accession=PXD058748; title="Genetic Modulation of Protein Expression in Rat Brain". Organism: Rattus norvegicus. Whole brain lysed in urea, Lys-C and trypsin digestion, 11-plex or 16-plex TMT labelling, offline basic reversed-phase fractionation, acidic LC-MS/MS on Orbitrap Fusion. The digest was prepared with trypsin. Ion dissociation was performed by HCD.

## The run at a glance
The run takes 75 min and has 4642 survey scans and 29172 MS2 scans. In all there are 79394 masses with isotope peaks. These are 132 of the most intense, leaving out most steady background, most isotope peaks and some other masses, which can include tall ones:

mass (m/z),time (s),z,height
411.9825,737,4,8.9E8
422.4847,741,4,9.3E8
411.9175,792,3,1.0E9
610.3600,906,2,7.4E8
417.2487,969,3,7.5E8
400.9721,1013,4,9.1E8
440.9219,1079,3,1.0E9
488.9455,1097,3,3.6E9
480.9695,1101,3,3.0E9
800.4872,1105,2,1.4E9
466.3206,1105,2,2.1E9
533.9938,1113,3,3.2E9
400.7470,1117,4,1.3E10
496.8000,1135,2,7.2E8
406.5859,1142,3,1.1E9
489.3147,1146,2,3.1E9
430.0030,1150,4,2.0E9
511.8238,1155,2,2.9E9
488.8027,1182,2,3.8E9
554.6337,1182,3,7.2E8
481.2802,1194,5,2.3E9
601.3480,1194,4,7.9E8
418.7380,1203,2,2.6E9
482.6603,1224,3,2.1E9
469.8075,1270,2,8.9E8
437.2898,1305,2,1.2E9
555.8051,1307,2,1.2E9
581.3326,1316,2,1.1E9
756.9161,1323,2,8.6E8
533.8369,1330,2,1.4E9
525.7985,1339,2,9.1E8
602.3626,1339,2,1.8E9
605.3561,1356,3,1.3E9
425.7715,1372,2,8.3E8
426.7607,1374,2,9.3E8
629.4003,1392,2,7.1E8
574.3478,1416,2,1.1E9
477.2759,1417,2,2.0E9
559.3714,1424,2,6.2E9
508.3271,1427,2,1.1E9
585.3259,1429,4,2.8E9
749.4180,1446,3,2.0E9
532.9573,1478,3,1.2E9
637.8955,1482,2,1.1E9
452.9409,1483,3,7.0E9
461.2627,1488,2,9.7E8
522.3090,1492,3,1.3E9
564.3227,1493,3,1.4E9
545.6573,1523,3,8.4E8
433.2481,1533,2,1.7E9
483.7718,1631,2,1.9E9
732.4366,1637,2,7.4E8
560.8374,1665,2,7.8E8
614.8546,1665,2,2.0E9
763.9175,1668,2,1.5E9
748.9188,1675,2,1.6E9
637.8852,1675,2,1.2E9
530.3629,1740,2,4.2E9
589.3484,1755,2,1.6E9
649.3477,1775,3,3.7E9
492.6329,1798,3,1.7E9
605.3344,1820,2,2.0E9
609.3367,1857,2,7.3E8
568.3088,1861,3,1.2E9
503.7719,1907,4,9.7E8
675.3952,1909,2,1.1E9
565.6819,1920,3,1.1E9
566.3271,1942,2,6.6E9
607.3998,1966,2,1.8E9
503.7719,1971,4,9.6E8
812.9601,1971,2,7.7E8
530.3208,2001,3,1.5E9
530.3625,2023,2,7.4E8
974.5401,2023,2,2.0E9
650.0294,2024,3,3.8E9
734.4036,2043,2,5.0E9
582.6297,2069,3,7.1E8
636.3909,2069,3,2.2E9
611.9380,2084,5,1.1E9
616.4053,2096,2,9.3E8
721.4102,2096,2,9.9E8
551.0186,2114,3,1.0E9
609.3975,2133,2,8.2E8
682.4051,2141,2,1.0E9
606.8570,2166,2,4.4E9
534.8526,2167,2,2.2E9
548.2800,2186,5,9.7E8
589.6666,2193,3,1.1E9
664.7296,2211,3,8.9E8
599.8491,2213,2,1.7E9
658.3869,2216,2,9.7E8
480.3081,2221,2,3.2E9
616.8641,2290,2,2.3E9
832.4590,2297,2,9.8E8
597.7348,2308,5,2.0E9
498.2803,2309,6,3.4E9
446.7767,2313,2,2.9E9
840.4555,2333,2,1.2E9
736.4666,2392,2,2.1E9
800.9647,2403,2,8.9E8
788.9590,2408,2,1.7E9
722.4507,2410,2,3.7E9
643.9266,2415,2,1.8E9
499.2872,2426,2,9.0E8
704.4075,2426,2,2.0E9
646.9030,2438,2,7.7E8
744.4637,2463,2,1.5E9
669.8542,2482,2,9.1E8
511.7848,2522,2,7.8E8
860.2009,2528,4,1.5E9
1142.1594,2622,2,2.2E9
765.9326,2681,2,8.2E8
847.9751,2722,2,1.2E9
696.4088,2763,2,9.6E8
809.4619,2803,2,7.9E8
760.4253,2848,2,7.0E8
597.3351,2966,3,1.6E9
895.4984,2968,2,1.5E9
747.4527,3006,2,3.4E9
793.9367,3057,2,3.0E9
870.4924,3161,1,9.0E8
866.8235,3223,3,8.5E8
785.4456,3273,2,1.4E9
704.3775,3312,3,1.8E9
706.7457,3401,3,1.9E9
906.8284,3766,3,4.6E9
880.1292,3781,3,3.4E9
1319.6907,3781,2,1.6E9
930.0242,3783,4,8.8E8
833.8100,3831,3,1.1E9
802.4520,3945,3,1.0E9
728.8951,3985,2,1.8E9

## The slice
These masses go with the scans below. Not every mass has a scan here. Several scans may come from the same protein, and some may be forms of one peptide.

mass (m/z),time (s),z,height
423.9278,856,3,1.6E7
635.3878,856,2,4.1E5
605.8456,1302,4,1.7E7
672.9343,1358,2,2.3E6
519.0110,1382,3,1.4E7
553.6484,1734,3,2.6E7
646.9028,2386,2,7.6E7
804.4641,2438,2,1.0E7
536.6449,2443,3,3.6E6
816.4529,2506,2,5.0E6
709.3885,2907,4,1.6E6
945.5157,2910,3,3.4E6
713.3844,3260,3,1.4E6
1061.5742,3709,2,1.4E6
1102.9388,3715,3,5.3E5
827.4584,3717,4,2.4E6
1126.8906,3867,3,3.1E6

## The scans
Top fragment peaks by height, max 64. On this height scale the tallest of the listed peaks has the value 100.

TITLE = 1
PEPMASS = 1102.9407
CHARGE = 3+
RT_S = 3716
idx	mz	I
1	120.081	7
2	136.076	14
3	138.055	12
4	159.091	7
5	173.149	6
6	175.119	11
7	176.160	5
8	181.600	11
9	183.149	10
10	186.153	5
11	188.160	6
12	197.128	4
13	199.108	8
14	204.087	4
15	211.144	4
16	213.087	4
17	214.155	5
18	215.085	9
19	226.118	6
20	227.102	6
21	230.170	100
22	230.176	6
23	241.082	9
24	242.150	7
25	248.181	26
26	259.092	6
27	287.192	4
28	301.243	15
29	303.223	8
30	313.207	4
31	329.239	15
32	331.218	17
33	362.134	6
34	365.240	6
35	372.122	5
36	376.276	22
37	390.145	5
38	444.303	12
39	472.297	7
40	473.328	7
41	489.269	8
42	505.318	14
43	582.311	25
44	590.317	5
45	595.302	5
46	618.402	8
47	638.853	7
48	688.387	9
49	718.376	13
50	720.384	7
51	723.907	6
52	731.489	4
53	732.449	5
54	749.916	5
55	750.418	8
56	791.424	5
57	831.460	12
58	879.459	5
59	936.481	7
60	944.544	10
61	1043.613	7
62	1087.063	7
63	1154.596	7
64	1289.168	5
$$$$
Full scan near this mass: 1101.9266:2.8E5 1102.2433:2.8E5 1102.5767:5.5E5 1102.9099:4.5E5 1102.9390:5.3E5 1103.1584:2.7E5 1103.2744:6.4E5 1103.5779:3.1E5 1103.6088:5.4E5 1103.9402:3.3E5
Candidates, best first:
1) [TMT6plex]-VC[Carbamidomethyl]TQLLVSRPDEENITSYLQLIEK[TMT6plex]	0.99
Explained peaks:
376.276	y1+
505.318	y2+
618.402	y3+
731.489	y4+
329.239	b1+
489.269	b2+
590.317	b3+
718.376	b4+
831.460	b5+
944.544	b6+
1043.613	b7+
749.916	b11++
301.243	a1+
390.145	int C[Carbamidomethyl]TQ
136.076	Y immonium
230.170	cleaved tag
750.418	b11++ M+1

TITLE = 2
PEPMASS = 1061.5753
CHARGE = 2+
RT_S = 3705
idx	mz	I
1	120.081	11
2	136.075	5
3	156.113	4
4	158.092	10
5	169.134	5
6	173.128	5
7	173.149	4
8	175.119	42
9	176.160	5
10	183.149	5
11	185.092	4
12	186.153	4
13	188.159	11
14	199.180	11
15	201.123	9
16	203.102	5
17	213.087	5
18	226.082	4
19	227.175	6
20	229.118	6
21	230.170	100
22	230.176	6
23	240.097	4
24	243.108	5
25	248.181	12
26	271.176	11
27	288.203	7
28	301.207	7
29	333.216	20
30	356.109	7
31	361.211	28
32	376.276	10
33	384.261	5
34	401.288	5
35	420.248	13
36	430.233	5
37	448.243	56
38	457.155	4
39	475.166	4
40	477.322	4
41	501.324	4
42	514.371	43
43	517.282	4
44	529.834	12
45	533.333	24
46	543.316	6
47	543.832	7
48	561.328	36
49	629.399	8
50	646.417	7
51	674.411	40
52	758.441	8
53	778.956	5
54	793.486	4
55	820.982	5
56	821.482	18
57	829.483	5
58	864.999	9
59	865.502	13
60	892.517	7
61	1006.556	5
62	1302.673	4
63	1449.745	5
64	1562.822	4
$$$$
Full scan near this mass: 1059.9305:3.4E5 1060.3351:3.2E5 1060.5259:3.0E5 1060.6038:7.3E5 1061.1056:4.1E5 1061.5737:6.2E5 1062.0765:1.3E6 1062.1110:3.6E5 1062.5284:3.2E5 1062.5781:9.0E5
Candidates, best first:
1) [TMT6plex]-MSLLFANQTEEDILLR	0.99
Explained peaks:
175.119	y1+
288.203	y2+
401.288	y3+
514.371	y4+
629.399	y5+
758.441	y6+
361.211	b1+
448.243	b2+
561.328	b3+
674.411	b4+
821.482	b5+
892.517	b6+
1006.556	b7+
158.092	y1-NH3+
271.176	y2-NH3+
384.261	y3-NH3+
430.233	b2-H2O+
543.316	b3-H2O+
333.216	a1+
420.248	a2+
533.333	a3+
646.417	a4+
793.486	a5+
173.128	int SL-CO
199.180	int LL-CO
201.123	int SL
227.175	int LL
229.118	int DI
243.108	int NQ
475.166	int TEED
120.081	F immonium
230.170	cleaved tag

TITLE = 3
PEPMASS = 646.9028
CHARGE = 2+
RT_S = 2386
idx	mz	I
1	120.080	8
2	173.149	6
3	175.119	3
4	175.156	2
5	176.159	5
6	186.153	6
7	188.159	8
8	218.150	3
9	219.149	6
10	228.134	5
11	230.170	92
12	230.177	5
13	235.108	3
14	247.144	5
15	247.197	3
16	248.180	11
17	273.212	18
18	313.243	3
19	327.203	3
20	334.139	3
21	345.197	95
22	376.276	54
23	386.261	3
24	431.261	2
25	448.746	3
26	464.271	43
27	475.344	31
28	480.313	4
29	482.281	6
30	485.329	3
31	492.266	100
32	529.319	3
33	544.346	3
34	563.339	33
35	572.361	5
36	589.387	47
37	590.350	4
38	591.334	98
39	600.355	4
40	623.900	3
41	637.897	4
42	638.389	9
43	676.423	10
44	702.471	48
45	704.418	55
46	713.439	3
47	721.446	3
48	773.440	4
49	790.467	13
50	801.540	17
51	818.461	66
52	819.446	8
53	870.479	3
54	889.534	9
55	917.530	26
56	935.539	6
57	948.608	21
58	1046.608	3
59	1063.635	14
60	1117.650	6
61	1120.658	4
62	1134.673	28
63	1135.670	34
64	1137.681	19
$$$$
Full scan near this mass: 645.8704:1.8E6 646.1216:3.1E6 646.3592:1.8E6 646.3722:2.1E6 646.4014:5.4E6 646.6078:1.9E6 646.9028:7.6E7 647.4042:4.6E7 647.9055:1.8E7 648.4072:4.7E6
Candidates, best first:
1) [TMT6plex]-DFVLNVK[TMT6plex]	0.99
Explained peaks:
376.276	y1+
475.344	y2+
589.387	y3+
702.471	y4+
801.540	y5+
948.608	y6+
345.197	b1+
492.266	b2+
591.334	b3+
704.418	b4+
818.461	b5+
917.530	b6+
572.361	y3-NH3+
464.271	a2+
563.339	a3+
676.423	a4+
790.467	a5+
889.534	a6+
637.897	precursor-H2O++
638.389	precursor-NH3++
219.149	int FV-CO
228.134	int LN
247.144	int FV
327.203	int VLN
120.080	F immonium
230.170	cleaved tag

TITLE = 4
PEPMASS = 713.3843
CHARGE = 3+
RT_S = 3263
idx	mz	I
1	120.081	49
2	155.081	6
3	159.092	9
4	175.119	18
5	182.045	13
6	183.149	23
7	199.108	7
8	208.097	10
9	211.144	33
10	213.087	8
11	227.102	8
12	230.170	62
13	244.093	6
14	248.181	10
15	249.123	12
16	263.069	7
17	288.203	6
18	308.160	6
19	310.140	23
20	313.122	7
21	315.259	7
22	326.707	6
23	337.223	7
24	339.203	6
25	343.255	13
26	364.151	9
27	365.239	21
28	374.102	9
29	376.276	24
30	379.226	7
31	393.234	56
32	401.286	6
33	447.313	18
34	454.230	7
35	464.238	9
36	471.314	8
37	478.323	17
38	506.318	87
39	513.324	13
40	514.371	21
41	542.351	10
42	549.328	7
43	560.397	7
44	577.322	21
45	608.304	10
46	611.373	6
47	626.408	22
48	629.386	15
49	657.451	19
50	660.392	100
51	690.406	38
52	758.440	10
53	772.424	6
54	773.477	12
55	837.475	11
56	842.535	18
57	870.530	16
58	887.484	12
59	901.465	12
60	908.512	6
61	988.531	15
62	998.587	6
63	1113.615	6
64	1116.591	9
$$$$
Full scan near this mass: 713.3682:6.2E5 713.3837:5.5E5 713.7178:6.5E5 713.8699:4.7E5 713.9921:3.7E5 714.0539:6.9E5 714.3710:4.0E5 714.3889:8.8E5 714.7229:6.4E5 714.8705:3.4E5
Relative to scan 2, the neutral mass is about 16.00 Da heavier. The peaks in common include scan 2's y1+, y2+, y3+, y4+ and y6+. Moved by the same mass: scan 2's b2+ to 464.238, b3+ to 577.322, b4+ to 690.406, b5+ to 837.475, b6+ to 908.512.
Candidates, best first:
1) [TMT6plex]-M[Oxidation]SLLFANQTEEDILLR	0.99
Explained peaks:
175.119	y1+
288.203	y2+
401.286	y3+
514.371	y4+
758.440	y6+
887.484	y7+
988.531	y8+
1116.591	y9+
464.238	b2+
577.322	b3+
690.406	b4+
837.475	b5+
908.512	b6+
513.324	b3-CH4SO+
626.408	b4-CH4SO+
773.477	b5-CH4SO+
549.328	a3+
120.081	F immonium
230.170	cleaved tag

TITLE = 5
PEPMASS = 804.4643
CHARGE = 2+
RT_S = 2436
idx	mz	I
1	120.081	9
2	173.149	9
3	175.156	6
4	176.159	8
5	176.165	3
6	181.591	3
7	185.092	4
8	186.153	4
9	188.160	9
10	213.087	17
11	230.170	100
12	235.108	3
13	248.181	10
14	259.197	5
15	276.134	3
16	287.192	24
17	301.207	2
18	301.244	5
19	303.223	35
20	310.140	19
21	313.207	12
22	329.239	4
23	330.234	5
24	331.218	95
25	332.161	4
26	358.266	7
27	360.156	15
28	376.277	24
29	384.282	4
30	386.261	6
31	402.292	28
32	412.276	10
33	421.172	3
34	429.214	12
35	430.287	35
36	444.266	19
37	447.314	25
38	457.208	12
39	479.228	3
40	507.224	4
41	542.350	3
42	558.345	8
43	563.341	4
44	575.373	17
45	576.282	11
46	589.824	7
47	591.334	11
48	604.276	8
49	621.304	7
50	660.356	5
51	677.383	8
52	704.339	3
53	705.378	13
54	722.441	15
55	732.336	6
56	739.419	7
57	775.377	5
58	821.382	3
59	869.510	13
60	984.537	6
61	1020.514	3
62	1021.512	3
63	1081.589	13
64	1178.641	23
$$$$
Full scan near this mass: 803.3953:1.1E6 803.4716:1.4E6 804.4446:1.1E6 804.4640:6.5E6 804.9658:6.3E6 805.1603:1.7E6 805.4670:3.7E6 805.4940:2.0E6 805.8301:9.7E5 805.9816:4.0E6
Candidates, best first:
1) [TMT6plex]-TVPPDFFQAK[TMT6plex]	0.99
Explained peaks:
376.277	y1+
447.314	y2+
575.373	y3+
722.441	y4+
869.510	y5+
984.537	y6+
1081.589	y7+
1178.641	y8+
589.824	y8++
331.218	b1+
430.287	b2+
739.419	b5+
358.266	y1-H2O+
558.345	y3-NH3+
412.276	b2-H2O+
303.223	a1+
402.292	a2+
185.092	int PD-CO
213.087	int PD
276.134	int FQ
310.140	int PPD
360.156	int PDF
457.208	int PPDF
507.224	int PDFF
604.276	int PPDFF
732.336	int PPDFFQ
120.081	F immonium
230.170	cleaved tag

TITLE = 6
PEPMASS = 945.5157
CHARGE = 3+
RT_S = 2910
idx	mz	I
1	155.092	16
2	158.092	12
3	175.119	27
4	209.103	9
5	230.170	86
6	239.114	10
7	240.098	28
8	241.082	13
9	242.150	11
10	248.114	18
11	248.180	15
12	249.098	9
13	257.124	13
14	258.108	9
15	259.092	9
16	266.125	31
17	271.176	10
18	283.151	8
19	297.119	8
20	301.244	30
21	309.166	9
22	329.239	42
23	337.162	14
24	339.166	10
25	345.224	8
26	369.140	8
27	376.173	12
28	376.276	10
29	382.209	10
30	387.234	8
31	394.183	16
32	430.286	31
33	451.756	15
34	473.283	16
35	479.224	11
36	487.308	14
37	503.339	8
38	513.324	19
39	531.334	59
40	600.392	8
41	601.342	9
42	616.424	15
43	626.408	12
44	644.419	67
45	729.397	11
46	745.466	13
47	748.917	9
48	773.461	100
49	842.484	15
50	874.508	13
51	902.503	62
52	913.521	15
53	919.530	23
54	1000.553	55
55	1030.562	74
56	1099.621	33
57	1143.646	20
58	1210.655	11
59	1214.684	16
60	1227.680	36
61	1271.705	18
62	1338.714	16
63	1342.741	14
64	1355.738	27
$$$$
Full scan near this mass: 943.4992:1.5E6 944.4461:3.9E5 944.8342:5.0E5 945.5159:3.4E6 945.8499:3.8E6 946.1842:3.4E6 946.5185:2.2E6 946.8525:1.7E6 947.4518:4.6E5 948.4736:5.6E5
Candidates, best first:
1) [TMT6plex]-VTTLEEQLAGAHQQVSALQQGAGIR	0.99
Explained peaks:
175.119	y1+
345.224	y3+
473.283	y5+
601.342	y6+
729.397	y7+
842.484	y8+
913.521	y9+
1000.553	y10+
1099.621	y11+
1227.680	y12+
1355.738	y13+
329.239	b1+
430.286	b2+
531.334	b3+
644.419	b4+
773.461	b5+
902.503	b6+
1030.562	b7+
1143.646	b8+
1214.684	b9+
1271.705	b10+
1342.741	b11+
158.092	y1-NH3+
271.176	y2-NH3+
1210.655	y12-NH3+
1338.714	y13-NH3+
513.324	b3-H2O+
626.408	b4-H2O+
301.244	a1+
503.339	a3+
616.424	a4+
745.466	a5+
874.508	a6+
209.103	int AH
240.098	int EQ-H2O
241.082	int EE-H2O
242.150	int QL
257.124	int QQ
258.108	int EQ
259.092	int EE
266.125	int HQ
337.162	int AHQ
394.183	int HQQ
230.170	cleaved tag

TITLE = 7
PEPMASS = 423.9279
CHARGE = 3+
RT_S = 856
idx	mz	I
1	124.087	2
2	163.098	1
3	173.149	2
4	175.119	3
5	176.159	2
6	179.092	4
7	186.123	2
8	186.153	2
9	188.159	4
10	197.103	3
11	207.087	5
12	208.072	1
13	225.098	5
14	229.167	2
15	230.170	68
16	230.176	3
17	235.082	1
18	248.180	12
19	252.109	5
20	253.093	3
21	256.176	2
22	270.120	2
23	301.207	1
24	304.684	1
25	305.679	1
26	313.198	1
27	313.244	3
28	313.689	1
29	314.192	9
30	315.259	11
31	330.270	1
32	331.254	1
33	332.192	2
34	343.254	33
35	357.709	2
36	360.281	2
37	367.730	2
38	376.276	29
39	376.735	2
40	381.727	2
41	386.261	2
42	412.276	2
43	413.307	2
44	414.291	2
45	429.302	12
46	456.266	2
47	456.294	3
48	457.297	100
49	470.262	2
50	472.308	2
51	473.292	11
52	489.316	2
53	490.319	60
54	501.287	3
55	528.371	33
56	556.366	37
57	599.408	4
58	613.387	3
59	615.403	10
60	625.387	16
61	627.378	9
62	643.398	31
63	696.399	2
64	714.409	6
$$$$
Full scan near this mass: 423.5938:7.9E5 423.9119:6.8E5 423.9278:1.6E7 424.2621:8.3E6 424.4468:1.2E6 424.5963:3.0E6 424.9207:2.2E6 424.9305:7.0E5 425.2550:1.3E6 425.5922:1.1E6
Candidates, best first:
1) [TMT6plex]-LNVSHNK[TMT6plex]	0.99
Explained peaks:
376.276	y1+
490.319	y2+
627.378	y3+
314.192	y3++
714.409	y4+
357.709	y4++
343.254	b1+
457.297	b2+
556.366	b3+
643.398	b4+
472.308	y2-H2O+
473.292	y2-NH3+
305.679	y3-NH3++
696.399	y4-H2O+
625.387	b4-H2O+
381.727	b5-H2O++
315.259	a1+
429.302	a2+
528.371	a3+
615.403	a4+
197.103	int SH-CO
207.087	int SH-H2O
225.098	int SH
252.109	int HN
230.170	cleaved tag

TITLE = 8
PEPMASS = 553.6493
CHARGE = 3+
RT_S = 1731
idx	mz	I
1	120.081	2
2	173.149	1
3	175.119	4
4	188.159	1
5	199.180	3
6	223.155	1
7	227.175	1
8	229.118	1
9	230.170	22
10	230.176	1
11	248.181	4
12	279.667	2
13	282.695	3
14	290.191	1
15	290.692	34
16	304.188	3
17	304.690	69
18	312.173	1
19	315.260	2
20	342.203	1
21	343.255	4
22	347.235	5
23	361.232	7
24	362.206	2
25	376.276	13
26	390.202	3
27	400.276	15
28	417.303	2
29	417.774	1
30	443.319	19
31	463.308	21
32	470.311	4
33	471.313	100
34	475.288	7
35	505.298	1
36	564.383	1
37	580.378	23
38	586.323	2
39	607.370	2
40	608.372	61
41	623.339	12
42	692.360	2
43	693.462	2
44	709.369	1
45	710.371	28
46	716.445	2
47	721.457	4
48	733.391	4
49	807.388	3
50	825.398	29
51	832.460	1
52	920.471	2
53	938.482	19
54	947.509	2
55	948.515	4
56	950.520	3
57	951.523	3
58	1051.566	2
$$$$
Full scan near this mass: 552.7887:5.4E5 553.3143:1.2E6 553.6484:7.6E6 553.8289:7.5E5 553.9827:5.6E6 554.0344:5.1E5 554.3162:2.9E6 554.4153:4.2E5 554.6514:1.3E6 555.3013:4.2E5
Candidates, best first:
1) [TMT6plex]-LGAHILDSC[Carbamidomethyl]SK[TMT6plex]	0.99
Explained peaks:
376.276	y1+
463.308	y2+
623.339	y3+
312.173	y3++
710.371	y4+
825.398	y5+
938.482	y6+
1051.566	y7+
343.255	b1+
400.276	b2+
471.313	b3+
608.372	b4+
304.690	b4++
721.457	b5+
361.232	b5++
417.774	b6++
475.288	b7++
223.155	y2-H2O++
692.360	y4-H2O+
807.388	y5-H2O+
920.471	y6-H2O+
315.260	a1+
443.319	a3+
580.378	a4+
693.462	a5+
199.180	int IL-CO
227.175	int IL
229.118	int LD
342.203	int ILD
230.170	cleaved tag

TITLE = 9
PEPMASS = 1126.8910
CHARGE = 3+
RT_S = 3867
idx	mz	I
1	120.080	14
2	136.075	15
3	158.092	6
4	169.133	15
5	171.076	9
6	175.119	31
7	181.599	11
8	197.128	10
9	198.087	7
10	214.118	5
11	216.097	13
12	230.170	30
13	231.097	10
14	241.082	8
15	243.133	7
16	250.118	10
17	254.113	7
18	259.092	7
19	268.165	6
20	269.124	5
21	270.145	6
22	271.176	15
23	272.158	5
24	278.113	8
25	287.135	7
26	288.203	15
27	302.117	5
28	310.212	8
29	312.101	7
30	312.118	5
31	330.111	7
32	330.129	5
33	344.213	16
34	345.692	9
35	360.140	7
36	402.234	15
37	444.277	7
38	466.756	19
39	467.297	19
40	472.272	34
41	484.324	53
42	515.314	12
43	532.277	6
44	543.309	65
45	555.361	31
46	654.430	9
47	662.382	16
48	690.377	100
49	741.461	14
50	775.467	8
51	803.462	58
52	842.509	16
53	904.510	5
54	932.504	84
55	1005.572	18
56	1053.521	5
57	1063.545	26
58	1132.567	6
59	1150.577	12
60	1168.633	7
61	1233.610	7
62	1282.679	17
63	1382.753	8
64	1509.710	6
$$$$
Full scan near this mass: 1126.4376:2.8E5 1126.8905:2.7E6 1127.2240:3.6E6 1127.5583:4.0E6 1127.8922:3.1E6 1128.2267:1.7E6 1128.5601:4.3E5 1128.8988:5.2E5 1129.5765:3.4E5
Candidates, best first:
1) [TMT6plex]-NQAFIEMSTEEAANTMVNYYTSVAPVLR	0.99
Explained peaks:
175.119	y1+
288.203	y2+
484.324	y4+
555.361	y5+
654.430	y6+
741.461	y7+
842.509	y8+
1005.572	y9+
1168.633	y10+
1282.679	y11+
344.213	b1+
472.272	b2+
543.309	b3+
690.377	b4+
803.462	b5+
932.504	b6+
1063.545	b7+
1150.577	b8+
1509.710	b11+
158.092	y1-NH3+
271.176	y2-NH3+
467.297	y4-NH3+
1132.567	b8-H2O+
1233.610	b9-H2O+
444.277	a2+
515.314	a3+
662.382	a4+
775.467	a5+
904.510	a6+
169.133	int PV-CO
197.128	int PV
198.087	int NT-H2O
214.118	int VN
216.097	int NT
231.097	int TE
241.082	int EE-H2O
243.133	int IE
250.118	int NY-CO
259.092	int EE
268.165	int VAP
269.124	int ANT-H2O
278.113	int NY
287.135	int ANT
310.212	int PVL
312.118	int EEA-H2O
330.129	int EEA
360.140	int TEE
120.080	F immonium
136.075	Y immonium
230.170	cleaved tag

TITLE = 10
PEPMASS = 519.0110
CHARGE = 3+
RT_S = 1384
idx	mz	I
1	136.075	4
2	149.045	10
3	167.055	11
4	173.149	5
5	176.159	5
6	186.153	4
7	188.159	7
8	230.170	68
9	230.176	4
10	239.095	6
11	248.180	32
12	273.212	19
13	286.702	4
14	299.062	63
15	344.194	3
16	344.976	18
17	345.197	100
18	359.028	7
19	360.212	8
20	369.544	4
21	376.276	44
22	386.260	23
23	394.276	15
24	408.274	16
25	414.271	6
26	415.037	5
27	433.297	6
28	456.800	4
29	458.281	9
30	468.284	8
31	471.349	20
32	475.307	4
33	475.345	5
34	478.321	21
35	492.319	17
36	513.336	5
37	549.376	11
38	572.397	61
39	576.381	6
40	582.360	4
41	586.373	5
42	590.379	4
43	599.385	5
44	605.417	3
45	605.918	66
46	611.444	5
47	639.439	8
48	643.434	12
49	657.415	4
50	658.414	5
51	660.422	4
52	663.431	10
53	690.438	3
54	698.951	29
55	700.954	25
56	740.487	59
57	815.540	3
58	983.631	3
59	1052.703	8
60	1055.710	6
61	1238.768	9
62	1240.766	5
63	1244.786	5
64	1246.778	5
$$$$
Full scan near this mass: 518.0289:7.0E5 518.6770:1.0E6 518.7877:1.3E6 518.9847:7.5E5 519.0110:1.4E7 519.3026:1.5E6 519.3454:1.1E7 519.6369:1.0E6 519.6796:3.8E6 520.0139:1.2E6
Candidates, best first:
1) [TMT6plex]-K[TMT6plex]VEPAPVK[TMT6plex]	0.75
Explained peaks:
376.276	y1+
475.345	y2+
572.397	y3+
286.702	y3++
643.434	y4+
740.487	y5+
815.540	b3+
408.274	b3++
456.800	b4++
983.631	b5+
492.319	b5++
590.379	b7++
513.336	precursor-NH3+++
230.170	cleaved tag

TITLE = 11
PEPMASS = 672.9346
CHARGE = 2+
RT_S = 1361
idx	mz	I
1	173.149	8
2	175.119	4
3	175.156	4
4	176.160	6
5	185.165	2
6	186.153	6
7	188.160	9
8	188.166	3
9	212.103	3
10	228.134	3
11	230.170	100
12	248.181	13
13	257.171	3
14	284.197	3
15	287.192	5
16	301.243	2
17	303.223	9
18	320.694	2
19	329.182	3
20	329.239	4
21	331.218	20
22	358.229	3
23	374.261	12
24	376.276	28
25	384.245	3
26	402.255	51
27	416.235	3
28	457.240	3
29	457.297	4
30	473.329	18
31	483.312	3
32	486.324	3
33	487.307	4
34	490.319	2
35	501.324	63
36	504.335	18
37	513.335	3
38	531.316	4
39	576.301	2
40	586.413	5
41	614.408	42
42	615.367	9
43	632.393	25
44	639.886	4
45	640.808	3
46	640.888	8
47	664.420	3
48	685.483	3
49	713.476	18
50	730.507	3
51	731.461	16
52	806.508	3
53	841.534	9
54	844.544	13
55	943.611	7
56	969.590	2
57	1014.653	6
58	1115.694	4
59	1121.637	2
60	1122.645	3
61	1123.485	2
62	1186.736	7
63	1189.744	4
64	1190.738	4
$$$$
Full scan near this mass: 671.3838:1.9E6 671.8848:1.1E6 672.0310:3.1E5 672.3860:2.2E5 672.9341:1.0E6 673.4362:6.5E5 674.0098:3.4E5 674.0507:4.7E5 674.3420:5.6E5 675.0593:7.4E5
Candidates, best first:
1) [TMT6plex]-TAVIVQQK[TMT6plex]	0.99
Explained peaks:
376.276	y1+
504.335	y2+
632.393	y3+
731.461	y4+
844.544	y5+
943.611	y6+
1014.653	y7+
331.218	b1+
402.255	b2+
501.324	b3+
614.408	b4+
713.476	b5+
841.534	b6+
969.590	b7+
486.324	y2-H2O+
487.307	y2-NH3+
615.367	y3-NH3+
384.245	b2-H2O+
483.312	b3-H2O+
303.223	a1+
374.261	a2+
473.329	a3+
586.413	a4+
685.483	a5+
664.420	precursor-NH3++
228.134	int VQ
284.197	int AVI
230.170	cleaved tag

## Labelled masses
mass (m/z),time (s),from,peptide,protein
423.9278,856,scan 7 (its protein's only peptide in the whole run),[TMT6plex]-LNVSHNK[TMT6plex],Lrrc40 (rests on one peptide)
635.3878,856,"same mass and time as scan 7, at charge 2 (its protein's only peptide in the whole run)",[TMT6plex]-LNVSHNK[TMT6plex],Lrrc40 (rests on one peptide)
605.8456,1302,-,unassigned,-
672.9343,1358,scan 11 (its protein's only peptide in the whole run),[TMT6plex]-TAVIVQQK[TMT6plex],Camta1 (rests on one peptide)
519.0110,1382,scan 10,[TMT6plex]-K[TMT6plex]VEPAPVK[TMT6plex] (uncertain),-
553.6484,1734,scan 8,[TMT6plex]-LGAHILDSC[Carbamidomethyl]SK[TMT6plex],Grm2
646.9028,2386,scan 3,[TMT6plex]-DFVLNVK[TMT6plex],Grm2
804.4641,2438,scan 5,[TMT6plex]-TVPPDFFQAK[TMT6plex],Grm2
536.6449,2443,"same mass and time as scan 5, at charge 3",[TMT6plex]-TVPPDFFQAK[TMT6plex],Grm2
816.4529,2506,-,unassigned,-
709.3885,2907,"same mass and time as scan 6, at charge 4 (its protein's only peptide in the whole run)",[TMT6plex]-VTTLEEQLAGAHQQVSALQQGAGIR,Ppfia4 (rests on one peptide)
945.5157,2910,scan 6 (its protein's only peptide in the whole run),[TMT6plex]-VTTLEEQLAGAHQQVSALQQGAGIR,Ppfia4 (rests on one peptide)
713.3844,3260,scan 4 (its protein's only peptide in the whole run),[TMT6plex]-M[Oxidation]SLLFANQTEEDILLR,Cyb5r2 (rests on one peptide)
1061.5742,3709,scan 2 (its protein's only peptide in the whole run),[TMT6plex]-MSLLFANQTEEDILLR,Cyb5r2 (rests on one peptide)
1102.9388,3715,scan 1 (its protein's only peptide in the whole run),[TMT6plex]-VC[Carbamidomethyl]TQLLVSRPDEENITSYLQLIEK[TMT6plex],Samd4b (rests on one peptide)
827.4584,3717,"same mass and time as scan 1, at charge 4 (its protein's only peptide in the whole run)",[TMT6plex]-VC[Carbamidomethyl]TQLLVSRPDEENITSYLQLIEK[TMT6plex],Samd4b (rests on one peptide)
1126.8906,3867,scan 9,[TMT6plex]-NQAFIEMSTEEAANTMVNYYTSVAPVLR,Ptbp1

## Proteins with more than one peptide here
- Scans 3, 5 and 8: 3 peptides of Metabotropic glutamate receptor 2 (Grm2, P31421). These scans cover residues 84-94, 184-193 and 421-427 of its 872 residues.